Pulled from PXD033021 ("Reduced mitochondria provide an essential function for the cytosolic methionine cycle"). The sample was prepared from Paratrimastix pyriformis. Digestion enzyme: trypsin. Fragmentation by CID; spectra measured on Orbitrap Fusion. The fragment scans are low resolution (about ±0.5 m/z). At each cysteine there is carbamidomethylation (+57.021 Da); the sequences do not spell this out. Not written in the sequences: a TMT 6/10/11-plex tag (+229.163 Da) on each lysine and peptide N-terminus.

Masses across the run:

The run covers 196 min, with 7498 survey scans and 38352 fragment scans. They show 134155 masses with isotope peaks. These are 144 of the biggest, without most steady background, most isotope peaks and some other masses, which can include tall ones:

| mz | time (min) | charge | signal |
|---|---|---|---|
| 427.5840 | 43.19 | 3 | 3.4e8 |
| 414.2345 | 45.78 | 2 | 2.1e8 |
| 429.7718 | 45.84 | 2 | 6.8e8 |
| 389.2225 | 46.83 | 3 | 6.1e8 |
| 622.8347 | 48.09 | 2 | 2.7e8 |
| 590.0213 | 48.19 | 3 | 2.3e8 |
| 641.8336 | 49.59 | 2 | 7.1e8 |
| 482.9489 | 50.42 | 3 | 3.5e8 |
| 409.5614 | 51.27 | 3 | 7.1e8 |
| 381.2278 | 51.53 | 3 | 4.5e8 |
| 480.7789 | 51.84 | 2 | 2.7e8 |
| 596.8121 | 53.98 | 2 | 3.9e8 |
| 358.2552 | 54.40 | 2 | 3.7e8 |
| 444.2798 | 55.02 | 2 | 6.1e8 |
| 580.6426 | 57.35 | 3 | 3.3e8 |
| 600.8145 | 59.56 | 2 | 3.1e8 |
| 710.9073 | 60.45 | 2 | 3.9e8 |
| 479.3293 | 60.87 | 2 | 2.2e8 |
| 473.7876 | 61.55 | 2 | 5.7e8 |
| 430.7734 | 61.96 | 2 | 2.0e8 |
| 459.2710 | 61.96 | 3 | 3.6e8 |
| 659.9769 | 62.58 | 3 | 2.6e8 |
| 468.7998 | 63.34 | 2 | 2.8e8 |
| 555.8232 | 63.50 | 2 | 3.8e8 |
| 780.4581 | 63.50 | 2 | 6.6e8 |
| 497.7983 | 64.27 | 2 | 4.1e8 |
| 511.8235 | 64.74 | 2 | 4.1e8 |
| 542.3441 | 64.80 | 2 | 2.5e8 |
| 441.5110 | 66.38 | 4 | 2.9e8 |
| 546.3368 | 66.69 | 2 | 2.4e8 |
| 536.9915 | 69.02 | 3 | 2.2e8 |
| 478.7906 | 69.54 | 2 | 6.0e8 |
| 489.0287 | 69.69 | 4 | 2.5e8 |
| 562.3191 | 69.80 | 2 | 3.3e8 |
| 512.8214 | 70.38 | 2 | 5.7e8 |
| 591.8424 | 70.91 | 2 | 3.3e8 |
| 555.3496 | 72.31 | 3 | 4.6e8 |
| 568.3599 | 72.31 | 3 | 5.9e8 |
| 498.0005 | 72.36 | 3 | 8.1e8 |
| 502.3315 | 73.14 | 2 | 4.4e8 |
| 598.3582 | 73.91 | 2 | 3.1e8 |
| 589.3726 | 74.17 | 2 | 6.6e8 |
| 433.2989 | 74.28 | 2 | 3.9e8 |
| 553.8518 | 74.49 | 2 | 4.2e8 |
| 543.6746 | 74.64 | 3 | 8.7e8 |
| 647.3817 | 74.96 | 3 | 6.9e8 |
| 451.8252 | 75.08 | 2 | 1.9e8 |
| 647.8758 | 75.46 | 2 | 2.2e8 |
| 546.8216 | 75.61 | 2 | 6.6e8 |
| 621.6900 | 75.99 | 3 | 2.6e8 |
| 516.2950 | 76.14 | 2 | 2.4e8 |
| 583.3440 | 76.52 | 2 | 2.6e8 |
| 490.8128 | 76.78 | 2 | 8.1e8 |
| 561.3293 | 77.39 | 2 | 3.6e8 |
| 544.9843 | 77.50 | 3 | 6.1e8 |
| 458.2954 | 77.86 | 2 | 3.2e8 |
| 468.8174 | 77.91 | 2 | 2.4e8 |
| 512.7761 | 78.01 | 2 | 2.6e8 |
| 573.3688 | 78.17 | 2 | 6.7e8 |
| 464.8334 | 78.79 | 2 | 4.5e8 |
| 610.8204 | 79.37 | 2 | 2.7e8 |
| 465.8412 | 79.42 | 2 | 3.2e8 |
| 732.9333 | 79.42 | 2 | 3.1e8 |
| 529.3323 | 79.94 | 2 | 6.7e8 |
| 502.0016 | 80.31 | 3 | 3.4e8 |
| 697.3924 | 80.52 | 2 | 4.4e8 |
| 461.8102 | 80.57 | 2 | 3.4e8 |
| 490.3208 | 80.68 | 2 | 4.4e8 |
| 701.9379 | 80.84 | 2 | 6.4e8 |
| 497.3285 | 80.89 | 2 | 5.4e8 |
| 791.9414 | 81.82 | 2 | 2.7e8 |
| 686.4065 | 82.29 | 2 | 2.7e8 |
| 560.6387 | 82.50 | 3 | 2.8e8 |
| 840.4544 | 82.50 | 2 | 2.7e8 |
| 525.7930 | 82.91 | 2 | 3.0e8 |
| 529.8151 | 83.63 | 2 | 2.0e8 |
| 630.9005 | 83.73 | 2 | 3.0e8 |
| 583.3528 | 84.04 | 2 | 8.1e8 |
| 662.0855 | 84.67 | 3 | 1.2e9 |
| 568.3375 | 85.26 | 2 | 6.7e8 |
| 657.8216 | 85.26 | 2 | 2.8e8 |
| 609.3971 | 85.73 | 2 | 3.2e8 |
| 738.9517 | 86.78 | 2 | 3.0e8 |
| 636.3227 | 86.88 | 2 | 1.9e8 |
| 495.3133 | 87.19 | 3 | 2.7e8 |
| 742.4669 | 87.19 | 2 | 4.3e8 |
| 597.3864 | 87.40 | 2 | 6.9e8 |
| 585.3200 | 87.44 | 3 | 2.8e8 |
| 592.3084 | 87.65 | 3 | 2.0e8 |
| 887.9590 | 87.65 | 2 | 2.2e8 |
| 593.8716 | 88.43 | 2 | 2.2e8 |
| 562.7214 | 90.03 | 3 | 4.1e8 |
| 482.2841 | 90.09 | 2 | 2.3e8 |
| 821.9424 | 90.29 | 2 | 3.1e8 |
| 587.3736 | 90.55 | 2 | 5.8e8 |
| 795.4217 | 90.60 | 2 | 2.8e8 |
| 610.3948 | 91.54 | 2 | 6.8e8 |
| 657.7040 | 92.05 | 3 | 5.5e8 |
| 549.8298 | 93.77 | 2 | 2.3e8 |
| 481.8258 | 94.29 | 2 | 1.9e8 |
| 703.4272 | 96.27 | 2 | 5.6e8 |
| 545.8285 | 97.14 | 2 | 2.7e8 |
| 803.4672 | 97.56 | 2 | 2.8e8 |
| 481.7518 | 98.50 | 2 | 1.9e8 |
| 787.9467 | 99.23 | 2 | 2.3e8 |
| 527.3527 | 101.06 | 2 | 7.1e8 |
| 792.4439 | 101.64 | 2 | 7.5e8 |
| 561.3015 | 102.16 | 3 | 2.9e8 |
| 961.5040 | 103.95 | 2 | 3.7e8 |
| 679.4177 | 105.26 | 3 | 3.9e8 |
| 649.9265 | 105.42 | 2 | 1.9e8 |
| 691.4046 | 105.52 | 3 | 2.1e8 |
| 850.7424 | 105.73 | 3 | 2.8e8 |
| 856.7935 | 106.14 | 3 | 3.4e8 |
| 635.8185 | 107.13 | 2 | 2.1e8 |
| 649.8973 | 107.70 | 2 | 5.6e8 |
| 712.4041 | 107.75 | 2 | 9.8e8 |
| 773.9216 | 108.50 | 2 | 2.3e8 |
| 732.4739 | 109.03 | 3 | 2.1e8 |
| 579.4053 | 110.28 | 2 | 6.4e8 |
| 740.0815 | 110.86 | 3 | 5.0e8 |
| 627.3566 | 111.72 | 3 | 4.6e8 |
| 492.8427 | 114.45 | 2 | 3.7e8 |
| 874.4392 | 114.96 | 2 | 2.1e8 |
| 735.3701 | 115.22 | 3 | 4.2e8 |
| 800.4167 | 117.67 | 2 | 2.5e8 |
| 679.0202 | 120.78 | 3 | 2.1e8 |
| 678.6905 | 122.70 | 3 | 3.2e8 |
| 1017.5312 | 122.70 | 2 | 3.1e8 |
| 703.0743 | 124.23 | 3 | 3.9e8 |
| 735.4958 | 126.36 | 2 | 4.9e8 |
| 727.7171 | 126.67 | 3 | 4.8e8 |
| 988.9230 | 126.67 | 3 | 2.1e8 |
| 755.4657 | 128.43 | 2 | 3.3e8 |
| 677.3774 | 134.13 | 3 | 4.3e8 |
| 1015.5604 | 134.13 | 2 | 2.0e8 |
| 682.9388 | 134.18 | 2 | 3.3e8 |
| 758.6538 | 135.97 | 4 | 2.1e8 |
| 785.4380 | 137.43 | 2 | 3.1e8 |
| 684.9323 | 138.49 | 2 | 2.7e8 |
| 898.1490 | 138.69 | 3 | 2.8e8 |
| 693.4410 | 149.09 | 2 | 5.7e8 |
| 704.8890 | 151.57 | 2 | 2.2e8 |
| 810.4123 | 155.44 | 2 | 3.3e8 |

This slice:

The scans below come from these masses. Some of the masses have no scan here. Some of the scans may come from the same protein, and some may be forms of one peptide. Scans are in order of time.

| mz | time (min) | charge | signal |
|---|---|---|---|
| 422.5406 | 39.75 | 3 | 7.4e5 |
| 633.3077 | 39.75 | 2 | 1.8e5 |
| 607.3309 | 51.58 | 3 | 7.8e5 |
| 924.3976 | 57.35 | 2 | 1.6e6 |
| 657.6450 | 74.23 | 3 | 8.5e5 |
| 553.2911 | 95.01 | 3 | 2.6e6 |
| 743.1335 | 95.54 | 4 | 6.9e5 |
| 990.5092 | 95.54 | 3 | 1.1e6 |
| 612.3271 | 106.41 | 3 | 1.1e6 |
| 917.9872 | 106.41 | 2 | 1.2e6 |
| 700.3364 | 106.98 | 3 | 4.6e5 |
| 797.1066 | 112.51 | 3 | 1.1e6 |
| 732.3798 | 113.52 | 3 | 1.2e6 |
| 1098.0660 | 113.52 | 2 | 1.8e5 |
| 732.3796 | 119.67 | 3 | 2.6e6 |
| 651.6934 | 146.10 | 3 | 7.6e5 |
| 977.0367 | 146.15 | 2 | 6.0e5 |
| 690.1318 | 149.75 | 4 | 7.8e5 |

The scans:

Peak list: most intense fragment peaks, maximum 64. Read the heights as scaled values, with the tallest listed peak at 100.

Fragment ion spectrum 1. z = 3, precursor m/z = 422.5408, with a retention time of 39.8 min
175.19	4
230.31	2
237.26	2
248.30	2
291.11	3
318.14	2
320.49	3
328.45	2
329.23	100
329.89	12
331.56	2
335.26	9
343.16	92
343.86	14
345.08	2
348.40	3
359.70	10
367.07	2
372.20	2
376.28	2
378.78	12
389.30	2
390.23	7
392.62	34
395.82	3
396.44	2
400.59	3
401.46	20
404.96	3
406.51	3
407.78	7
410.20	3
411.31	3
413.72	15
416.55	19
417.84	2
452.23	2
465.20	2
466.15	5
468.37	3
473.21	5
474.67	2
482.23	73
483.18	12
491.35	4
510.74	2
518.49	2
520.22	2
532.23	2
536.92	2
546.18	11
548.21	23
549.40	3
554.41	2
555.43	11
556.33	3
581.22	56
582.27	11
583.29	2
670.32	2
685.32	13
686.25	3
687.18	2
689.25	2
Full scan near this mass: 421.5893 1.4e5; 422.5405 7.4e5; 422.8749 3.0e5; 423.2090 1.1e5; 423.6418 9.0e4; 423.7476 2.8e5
Possible peptides:
- TCGHVFCR (99%)
Protein: histidine kinase (PAPYR_4923, A0ABQ8UNP8)
Peak identities: 175.19 = y1, 291.11 = y4²⁺, 335.26 = y2, 343.16 = b4²⁺, 359.70 = y5²⁺, 392.62 = b5²⁺, 416.55 = precursor-H2O³⁺, 468.37 = y7²⁺, 473.21 = b2-H2O, 482.23 = y3, 483.18 = y3+i, 491.35 = b2, 520.22 = a3, 546.18 = b7²⁺, 548.21 = b3, 549.40 = b3+i, 581.22 = y4, 582.27 = y4+i, 685.32 = b4, 686.25 = b4+i

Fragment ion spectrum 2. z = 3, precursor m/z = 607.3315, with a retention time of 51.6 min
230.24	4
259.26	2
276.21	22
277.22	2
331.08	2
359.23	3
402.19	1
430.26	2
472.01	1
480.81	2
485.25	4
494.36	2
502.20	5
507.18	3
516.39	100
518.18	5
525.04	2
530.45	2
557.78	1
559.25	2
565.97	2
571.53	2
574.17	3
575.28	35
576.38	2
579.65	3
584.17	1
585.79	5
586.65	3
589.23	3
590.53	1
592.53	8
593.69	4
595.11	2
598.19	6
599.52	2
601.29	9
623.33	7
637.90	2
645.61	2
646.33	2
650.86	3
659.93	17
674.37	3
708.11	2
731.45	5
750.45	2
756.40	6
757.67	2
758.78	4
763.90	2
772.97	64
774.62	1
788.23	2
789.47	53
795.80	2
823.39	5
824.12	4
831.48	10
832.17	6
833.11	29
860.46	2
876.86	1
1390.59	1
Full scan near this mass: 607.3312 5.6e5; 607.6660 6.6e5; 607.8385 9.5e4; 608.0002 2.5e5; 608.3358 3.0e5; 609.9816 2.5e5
Possible peptides:
- ESEVDATKPETR (99%)
Protein: Heterogeneous nuclear ribonucleoprotein L (PAPYR_4141, A0ABQ8UKL2)
Peak identities: 276.21 = y2, 359.23 = b1, 485.25 = y4-NH3, 502.20 = y4, 516.39 = y7²⁺, 574.17 = y8²⁺, 575.28 = b3, 576.38 = b3+i, 601.29 = precursor-H2O³⁺, 623.33 = y9²⁺, 650.86 = b8-H2O²⁺, 659.93 = b8²⁺, 674.37 = b4, 731.45 = y11²⁺, 772.97 = b10²⁺, 789.47 = b5, 823.39 = b11²⁺, 860.46 = b6

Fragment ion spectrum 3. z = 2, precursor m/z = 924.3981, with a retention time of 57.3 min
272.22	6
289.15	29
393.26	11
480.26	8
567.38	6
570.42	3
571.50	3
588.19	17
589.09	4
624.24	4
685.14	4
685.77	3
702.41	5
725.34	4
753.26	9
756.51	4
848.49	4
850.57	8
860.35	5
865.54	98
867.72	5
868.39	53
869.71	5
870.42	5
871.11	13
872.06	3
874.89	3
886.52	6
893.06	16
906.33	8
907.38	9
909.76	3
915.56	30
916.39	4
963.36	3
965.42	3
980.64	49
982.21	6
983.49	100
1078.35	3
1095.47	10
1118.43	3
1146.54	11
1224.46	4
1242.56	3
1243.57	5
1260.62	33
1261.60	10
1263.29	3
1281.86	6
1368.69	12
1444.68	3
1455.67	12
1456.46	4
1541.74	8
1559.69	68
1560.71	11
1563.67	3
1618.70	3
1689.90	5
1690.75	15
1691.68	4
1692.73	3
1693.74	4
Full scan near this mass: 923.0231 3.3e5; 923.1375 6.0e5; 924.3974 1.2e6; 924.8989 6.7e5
Possible peptides:
- YSSGEDDYNPSDNR (99%)
Protein: Epsin (PAPYR_635, A0ABQ8UU48)
Peak identities: 272.22 = y2-NH3, 289.15 = y2, 393.26 = b1, 480.26 = b2, 567.38 = b3, 570.42 = y5-H2O, 588.19 = y5, 589.09 = y5+i, 624.24 = b4, 702.41 = y6, 725.34 = a5, 753.26 = b5, 848.49 = y7-NH3, 850.57 = b6-H2O, 865.54 = y7, 868.39 = b6, 915.56 = precursor-H2O²⁺, 963.36 = y8-NH3, 965.42 = b7-H2O, 980.64 = y8, 983.49 = b7, 1078.35 = y9-NH3, 1095.47 = y9, 1146.54 = b8, 1224.46 = y10, 1242.56 = b9-H2O, 1243.57 = b9-NH3, 1260.62 = b9, 1261.60 = b9+i, 1368.69 = y12, 1444.68 = b11, 1455.67 = y13, 1541.74 = b12-H2O, 1559.69 = b12, 1560.71 = b12+i

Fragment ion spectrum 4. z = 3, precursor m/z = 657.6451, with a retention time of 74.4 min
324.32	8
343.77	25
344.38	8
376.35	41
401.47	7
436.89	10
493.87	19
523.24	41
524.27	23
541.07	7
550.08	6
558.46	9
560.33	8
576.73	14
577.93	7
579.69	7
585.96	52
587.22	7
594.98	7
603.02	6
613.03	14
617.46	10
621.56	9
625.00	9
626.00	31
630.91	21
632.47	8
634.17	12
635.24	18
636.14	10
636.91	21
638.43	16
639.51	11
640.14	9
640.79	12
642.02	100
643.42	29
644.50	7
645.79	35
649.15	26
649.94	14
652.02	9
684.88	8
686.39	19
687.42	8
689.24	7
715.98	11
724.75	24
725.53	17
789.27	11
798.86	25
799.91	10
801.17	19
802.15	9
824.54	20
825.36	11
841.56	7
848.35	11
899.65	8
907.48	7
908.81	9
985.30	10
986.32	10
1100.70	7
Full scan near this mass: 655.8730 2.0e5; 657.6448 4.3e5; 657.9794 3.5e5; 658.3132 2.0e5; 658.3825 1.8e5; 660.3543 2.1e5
Possible peptides:
- GYYADGENADYM[+15.9949]K (99%)
Protein: N-alpha-acetyltransferase 11 (PAPYR_2324, A0ABQ8US57)
Peak identities: 343.77 = y3²⁺, 376.35 = y1, 436.89 = y5²⁺, 493.87 = y6²⁺, 523.24 = y2, 558.46 = y7²⁺, 576.73 = b9-H2O²⁺, 585.96 = b9²⁺, 587.22 = y8²⁺, 643.42 = b10²⁺, 686.39 = y3, 687.42 = y3+i, 715.98 = b11-H2O²⁺, 724.75 = b11²⁺, 789.27 = b12-H2O²⁺, 801.17 = y4, 802.15 = y4+i, 985.30 = b7

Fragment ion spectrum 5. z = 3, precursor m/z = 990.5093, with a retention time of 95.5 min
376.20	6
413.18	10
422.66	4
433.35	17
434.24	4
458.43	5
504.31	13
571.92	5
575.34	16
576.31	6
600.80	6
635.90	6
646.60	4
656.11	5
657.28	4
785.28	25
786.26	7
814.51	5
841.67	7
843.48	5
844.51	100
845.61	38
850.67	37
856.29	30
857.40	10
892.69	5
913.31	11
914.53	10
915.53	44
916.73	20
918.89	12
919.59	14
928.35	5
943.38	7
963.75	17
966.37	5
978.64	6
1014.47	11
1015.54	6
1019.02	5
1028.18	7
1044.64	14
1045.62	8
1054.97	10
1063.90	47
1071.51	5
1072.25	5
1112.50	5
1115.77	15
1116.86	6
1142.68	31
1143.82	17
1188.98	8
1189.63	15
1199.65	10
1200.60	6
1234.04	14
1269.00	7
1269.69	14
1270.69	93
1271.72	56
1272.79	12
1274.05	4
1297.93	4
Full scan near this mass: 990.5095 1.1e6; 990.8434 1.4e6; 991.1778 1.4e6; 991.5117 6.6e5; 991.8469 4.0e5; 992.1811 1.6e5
Possible peptides:
- GVEVAEEAGAGAPGEETAAEAPTAAAGK (99%)
Protein: Uncharacterized protein (PAPYR_10522, A0ABQ8U5R1)
Peak identities: 376.20 = y1, 433.35 = y2, 434.24 = y2+i, 458.43 = y8²⁺, 504.31 = y3, 575.34 = y4, 576.31 = y4+i, 814.51 = b6, 844.51 = y7, 845.61 = y7+i, 850.67 = y16²⁺, 892.69 = b17²⁺, 915.53 = y8, 916.73 = y8+i, 918.89 = b18-H2O²⁺, 963.75 = b19²⁺, 978.64 = y20²⁺, 1014.47 = b8 or y21²⁺, 1019.02 = b20-H2O²⁺, 1028.18 = b20²⁺, 1044.64 = y9, 1045.62 = y9+i, 1063.90 = b21²⁺, 1071.51 = b9, 1115.77 = y10, 1116.86 = y10+i, 1142.68 = b10, 1143.82 = b10+i, 1199.65 = b11, 1200.60 = b11+i, 1234.04 = b25²⁺, 1270.69 = b12, 1271.72 = b12+i

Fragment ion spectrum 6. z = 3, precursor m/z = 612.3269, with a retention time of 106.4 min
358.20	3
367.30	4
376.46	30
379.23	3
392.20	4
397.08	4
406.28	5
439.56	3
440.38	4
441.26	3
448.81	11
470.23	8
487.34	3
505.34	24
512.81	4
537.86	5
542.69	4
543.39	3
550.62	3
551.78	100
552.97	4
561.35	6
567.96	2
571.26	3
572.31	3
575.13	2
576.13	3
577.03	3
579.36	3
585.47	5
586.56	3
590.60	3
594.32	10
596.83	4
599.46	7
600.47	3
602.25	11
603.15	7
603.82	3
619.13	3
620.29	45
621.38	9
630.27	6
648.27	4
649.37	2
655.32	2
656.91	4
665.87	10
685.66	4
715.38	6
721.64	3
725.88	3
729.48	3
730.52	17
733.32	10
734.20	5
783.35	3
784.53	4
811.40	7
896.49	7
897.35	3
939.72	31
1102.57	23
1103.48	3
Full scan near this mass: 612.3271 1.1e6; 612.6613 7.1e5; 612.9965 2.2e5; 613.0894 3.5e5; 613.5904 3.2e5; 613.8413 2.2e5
Possible peptides:
- SLMSYQYIDEK (99%)
Protein: Epsin (PAPYR_635, A0ABQ8UU48)
Peak identities: 376.46 = y1, 448.81 = y5²⁺, 470.23 = b6²⁺, 487.34 = y2-H2O, 505.34 = y2, 512.81 = y6²⁺, 551.78 = b7²⁺, 561.35 = b3, 594.32 = y7²⁺, 620.29 = y3, 621.38 = y3+i, 665.87 = b9²⁺, 730.52 = b10²⁺, 733.32 = y4, 734.20 = y4+i, 811.40 = b5, 896.49 = y5, 897.35 = y5+i, 1102.57 = b7, 1103.48 = b7+i

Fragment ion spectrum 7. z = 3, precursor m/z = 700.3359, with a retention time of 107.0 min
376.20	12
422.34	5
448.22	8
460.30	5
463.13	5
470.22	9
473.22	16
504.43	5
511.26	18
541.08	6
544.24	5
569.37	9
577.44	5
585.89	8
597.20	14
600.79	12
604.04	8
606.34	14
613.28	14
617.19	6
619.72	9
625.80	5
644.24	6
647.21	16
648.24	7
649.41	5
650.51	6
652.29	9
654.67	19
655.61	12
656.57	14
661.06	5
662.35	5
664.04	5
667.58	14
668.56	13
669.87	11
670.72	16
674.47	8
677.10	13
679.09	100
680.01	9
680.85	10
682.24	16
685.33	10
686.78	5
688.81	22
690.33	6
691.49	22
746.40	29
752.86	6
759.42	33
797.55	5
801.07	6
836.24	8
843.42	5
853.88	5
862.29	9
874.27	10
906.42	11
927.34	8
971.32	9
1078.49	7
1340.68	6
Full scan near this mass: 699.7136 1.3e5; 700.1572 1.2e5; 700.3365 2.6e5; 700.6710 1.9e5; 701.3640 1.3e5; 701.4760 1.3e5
Possible peptides:
- AGSAMVQM[+15.9949]GDFPMADVAR (90%)
Protein: Heterogeneous nuclear ribonucleoprotein L (PAPYR_4141, A0ABQ8UKL2)
Peak identities: 460.30 = y4, 511.26 = y9²⁺, 597.20 = b10²⁺, 613.28 = y11²⁺, 644.24 = y6-H2O, 647.21 = b5, 648.24 = b5+i, 662.35 = y6, 670.72 = b11²⁺, 677.10 = y12²⁺, 746.40 = b6, 759.42 = y7, 874.27 = b7, 906.42 = y8, 927.34 = b16²⁺, 1340.68 = b11

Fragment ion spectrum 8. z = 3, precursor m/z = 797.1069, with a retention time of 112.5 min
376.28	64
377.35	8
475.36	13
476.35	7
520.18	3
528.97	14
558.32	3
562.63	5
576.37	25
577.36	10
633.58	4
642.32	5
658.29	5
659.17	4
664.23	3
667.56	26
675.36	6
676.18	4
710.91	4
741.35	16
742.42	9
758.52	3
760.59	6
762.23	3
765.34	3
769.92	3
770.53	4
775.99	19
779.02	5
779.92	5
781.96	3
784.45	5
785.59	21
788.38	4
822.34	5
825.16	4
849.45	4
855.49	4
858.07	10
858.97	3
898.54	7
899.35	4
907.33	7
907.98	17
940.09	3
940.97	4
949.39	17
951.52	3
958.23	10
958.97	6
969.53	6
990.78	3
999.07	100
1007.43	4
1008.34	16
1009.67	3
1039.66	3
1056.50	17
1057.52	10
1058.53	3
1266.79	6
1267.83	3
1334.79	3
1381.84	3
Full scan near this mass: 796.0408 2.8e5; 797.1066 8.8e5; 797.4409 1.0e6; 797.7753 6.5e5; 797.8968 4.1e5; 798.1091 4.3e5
Possible peptides:
- AVELVNNSPIDGEM[+15.9949]VTVK (99%)
Protein: Epsin (PAPYR_635, A0ABQ8UU48)
Peak identities: 376.28 = y1, 377.35 = y1+i, 475.36 = y2, 528.97 = b8²⁺ or b3, 558.32 = y3-H2O, 576.37 = y3, 642.32 = b4, 667.56 = y10²⁺, 675.36 = y4, 676.18 = y4+i, 741.35 = b5, 742.42 = b5+i, 784.45 = b13²⁺, 822.34 = y5, 825.16 = y13²⁺, 855.49 = b6, 858.07 = b14²⁺, 949.39 = b16-H2O²⁺ or b16-NH3²⁺, 958.23 = b16²⁺, 969.53 = b7, 1007.43 = b17²⁺, 1008.34 = y7, 1056.50 = b8, 1057.52 = b8+i, 1266.79 = b10, 1267.83 = b10+i, 1381.84 = b11

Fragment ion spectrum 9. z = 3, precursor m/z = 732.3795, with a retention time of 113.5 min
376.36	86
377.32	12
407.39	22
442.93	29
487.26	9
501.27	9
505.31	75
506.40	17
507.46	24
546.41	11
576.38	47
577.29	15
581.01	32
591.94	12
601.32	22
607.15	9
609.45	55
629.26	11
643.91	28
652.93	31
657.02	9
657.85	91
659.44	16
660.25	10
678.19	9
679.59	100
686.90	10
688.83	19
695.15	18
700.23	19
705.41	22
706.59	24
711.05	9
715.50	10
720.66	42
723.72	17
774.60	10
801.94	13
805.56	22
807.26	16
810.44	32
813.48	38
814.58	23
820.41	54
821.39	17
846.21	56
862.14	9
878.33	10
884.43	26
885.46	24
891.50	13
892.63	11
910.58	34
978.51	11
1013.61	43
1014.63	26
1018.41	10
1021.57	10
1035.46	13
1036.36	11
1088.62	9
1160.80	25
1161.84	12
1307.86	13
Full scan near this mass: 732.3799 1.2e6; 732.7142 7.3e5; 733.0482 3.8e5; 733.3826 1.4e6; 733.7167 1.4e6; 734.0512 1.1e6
Possible peptides:
- N[+0.9840]GVQALAEFGSADEAEK (90%)
Protein: Heterogeneous nuclear ribonucleoprotein L (PAPYR_4141, A0ABQ8UKL2)
Peak identities: 376.36 = y1, 377.32 = y1+i, 501.27 = b3, 505.31 = y2, 506.40 = y2+i, 507.46 = b8²⁺, 576.38 = y3, 577.29 = y3+i, 581.01 = b9²⁺, 591.94 = y9²⁺, 601.32 = a4, 609.45 = b10²⁺, 643.91 = b11-H2O²⁺, 652.93 = b11²⁺, 679.59 = b12-H2O²⁺, 688.83 = b12²⁺, 705.41 = y4, 810.44 = b14²⁺, 813.48 = b6, 814.58 = b6+i, 820.41 = y5, 821.39 = y5+i, 846.21 = b15²⁺, 884.43 = b7, 891.50 = y6, 910.58 = b16²⁺, 978.51 = y7, 1013.61 = b8, 1014.63 = b8+i, 1035.46 = y8

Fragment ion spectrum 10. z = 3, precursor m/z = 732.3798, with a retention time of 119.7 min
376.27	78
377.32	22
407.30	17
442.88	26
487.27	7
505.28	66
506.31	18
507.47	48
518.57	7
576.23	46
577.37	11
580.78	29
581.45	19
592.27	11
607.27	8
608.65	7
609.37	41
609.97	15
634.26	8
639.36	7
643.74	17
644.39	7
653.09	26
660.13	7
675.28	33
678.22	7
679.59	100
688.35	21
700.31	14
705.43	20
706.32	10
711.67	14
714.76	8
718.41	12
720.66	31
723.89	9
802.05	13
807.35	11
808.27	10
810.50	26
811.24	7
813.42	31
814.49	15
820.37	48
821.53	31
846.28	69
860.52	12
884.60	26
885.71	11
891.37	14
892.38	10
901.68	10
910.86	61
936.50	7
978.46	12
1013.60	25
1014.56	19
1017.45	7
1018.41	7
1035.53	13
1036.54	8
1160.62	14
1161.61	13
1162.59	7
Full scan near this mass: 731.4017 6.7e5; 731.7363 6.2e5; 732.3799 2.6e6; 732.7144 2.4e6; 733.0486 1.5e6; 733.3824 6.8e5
Same precursor as scan 9, but 6 min later. Recurring here: that scan's y2, y3, y4, y5, y6, y7, y8 and y9²⁺.
Possible peptides:
- N[+0.9840]GVQALAEFGSADEAEK (80%)
- NGVQ[+0.9840]ALAEFGSADEAEK (15%)
The site of the modification is ambiguous.
Protein: Heterogeneous nuclear ribonucleoprotein L (PAPYR_4141, A0ABQ8UKL2)
Peak identities for the first candidate: 376.27 = y1, 377.32 = y1+i, 487.27 = y2-H2O, 505.28 = y2, 506.31 = y2+i, 507.47 = b8²⁺, 518.57 = y8²⁺, 576.23 = y3, 577.37 = y3+i, 580.78 = b9²⁺, 592.27 = y9²⁺, 609.37 = b10²⁺, 653.09 = b11²⁺, 679.59 = b12-H2O²⁺, 688.35 = b12²⁺ or y4-NH3, 700.31 = b5, 705.43 = y4, 706.32 = y4+i, 810.50 = b14²⁺, 813.42 = b6, 814.49 = b6+i, 820.37 = y5, 821.53 = y5+i, 846.28 = b15²⁺, 884.60 = b7, 885.71 = b7+i, 891.37 = y6, 910.86 = b16²⁺, 978.46 = y7, 1013.60 = b8, 1014.56 = b8+i, 1017.45 = y8-H2O, 1035.53 = y8, 1036.54 = y8+i, 1160.62 = b9, 1161.61 = b9+i

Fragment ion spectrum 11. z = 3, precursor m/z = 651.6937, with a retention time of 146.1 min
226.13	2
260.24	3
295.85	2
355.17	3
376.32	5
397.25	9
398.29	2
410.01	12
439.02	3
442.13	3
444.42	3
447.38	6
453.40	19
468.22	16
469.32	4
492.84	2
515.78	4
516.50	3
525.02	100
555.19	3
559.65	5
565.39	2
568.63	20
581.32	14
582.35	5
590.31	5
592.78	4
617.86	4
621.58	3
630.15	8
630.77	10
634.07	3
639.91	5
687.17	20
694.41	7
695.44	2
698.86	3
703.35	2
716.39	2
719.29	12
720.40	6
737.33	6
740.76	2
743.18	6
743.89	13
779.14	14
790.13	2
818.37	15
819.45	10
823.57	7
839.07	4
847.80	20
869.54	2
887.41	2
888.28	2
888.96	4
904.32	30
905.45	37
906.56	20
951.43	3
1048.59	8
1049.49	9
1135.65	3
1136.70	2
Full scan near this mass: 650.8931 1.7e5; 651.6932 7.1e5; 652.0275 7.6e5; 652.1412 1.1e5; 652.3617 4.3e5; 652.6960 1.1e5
Possible peptides:
- NFVEVSPQELIAHLQ (99%)
Protein: Heterogeneous nuclear ribonucleoprotein L (PAPYR_4141, A0ABQ8UKL2)
Peak identities: 260.24 = y2, 397.25 = y3, 398.29 = y3+i, 410.01 = b5²⁺, 453.40 = b6²⁺, 468.22 = y4, 469.32 = y4+i, 525.02 = y9²⁺, 568.63 = y10²⁺, 581.32 = y5, 582.35 = y5+i, 590.31 = b3, 617.86 = y11²⁺, 630.77 = b9²⁺, 687.17 = b10²⁺, 694.41 = y6, 695.44 = y6+i, 719.29 = b4, 720.40 = b4+i, 743.89 = b11²⁺, 779.14 = b12²⁺, 818.37 = b5, 819.45 = b5+i, 823.57 = y7, 847.80 = b13²⁺, 904.32 = b14²⁺, 905.45 = b6, 906.56 = b6+i, 951.43 = y8, 1048.59 = y9, 1135.65 = y10, 1136.70 = y10+i

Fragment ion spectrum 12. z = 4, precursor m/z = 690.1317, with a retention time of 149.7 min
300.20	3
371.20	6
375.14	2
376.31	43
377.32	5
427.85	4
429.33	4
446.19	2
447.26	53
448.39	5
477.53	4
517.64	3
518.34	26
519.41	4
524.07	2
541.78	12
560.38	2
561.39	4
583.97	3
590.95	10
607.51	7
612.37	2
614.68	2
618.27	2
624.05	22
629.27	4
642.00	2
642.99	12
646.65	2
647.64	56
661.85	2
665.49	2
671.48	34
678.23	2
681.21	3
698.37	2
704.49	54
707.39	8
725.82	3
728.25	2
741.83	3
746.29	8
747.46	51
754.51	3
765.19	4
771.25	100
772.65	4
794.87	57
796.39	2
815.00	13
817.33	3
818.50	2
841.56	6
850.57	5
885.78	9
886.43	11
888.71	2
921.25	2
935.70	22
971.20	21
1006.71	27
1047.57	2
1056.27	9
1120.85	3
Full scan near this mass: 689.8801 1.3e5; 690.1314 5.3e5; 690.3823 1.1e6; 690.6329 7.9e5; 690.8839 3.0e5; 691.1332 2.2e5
Possible peptides:
- FHQVLVEMAEQSAAVAAVEAAK (99%)
Protein: Heterogeneous nuclear ribonucleoprotein L (PAPYR_4141, A0ABQ8UKL2)
Peak identities: 371.20 = b4²⁺, 376.31 = y1, 427.85 = b5²⁺, 429.33 = y2-H2O, 447.26 = y2, 448.39 = y2+i, 518.34 = y3, 519.41 = y3+i, 541.78 = b7²⁺, 642.99 = b9²⁺, 707.39 = b10²⁺, 746.29 = y5, 771.25 = b11²⁺, 815.00 = b12²⁺, 850.57 = b13²⁺, 886.43 = b14²⁺, 935.70 = b15²⁺, 971.20 = b16²⁺, 1006.71 = b17²⁺, 1056.27 = b18²⁺

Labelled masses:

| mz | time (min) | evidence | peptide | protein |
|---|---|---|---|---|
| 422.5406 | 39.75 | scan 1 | TCGHVFCR | histidine kinase (A0ABQ8UNP8) |
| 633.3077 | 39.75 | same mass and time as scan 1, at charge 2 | TCGHVFCR | histidine kinase (A0ABQ8UNP8) |
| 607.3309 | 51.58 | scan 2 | ESEVDATKPETR | Heterogeneous nuclear ribonucleoprotein L (A0ABQ8UKL2) |
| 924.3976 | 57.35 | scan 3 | YSSGEDDYNPSDNR | Epsin (A0ABQ8UU48) |
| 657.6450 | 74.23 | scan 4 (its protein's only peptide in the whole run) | GYYADGENADYM[+15.9949]K | N-alpha-acetyltransferase 11 (A0ABQ8US57) (rests on one peptide) |
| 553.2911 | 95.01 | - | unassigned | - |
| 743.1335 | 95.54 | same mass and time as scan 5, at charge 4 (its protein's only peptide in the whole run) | GVEVAEEAGAGAPGEETAAEAPTAAAGK | Uncharacterized protein (A0ABQ8U5R1) (rests on one peptide) |
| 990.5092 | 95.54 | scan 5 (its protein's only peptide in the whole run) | GVEVAEEAGAGAPGEETAAEAPTAAAGK | Uncharacterized protein (A0ABQ8U5R1) (rests on one peptide) |
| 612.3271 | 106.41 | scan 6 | SLMSYQYIDEK | Epsin (A0ABQ8UU48) |
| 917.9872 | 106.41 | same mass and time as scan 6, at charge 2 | SLMSYQYIDEK | Epsin (A0ABQ8UU48) |
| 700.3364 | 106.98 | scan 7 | AGSAMVQM[+15.9949]GDFPMADVAR | Heterogeneous nuclear ribonucleoprotein L (A0ABQ8UKL2) |
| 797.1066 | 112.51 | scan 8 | AVELVNNSPIDGEM[+15.9949]VTVK | Epsin (A0ABQ8UU48) |
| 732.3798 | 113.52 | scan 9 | N[+0.9840]GVQALAEFGSADEAEK | Heterogeneous nuclear ribonucleoprotein L (A0ABQ8UKL2) |
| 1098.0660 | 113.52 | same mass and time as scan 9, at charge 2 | N[+0.9840]GVQALAEFGSADEAEK | Heterogeneous nuclear ribonucleoprotein L (A0ABQ8UKL2) |
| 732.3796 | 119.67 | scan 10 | N[+0.9840]GVQALAEFGSADEAEK (site uncertain) | Heterogeneous nuclear ribonucleoprotein L (A0ABQ8UKL2) |
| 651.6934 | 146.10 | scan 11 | NFVEVSPQELIAHLQ | Heterogeneous nuclear ribonucleoprotein L (A0ABQ8UKL2) |
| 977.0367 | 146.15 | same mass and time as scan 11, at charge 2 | NFVEVSPQELIAHLQ | Heterogeneous nuclear ribonucleoprotein L (A0ABQ8UKL2) |
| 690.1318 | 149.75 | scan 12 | FHQVLVEMAEQSAAVAAVEAAK | Heterogeneous nuclear ribonucleoprotein L (A0ABQ8UKL2) |

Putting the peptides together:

- Scans 2, 7, 9, 10, 11 and 12: 5 peptides of Heterogeneous nuclear ribonucleoprotein L (PAPYR_4141, A0ABQ8UKL2). These scans cover residues 27-41, 55-76, 100-111, 157-173 and 355-372 of its 530 residues.
- Scans 3, 6 and 8: 3 peptides of Epsin (PAPYR_635, A0ABQ8UU48). These scans cover residues 191-201, 292-305 and 665-682 of its 1087 residues.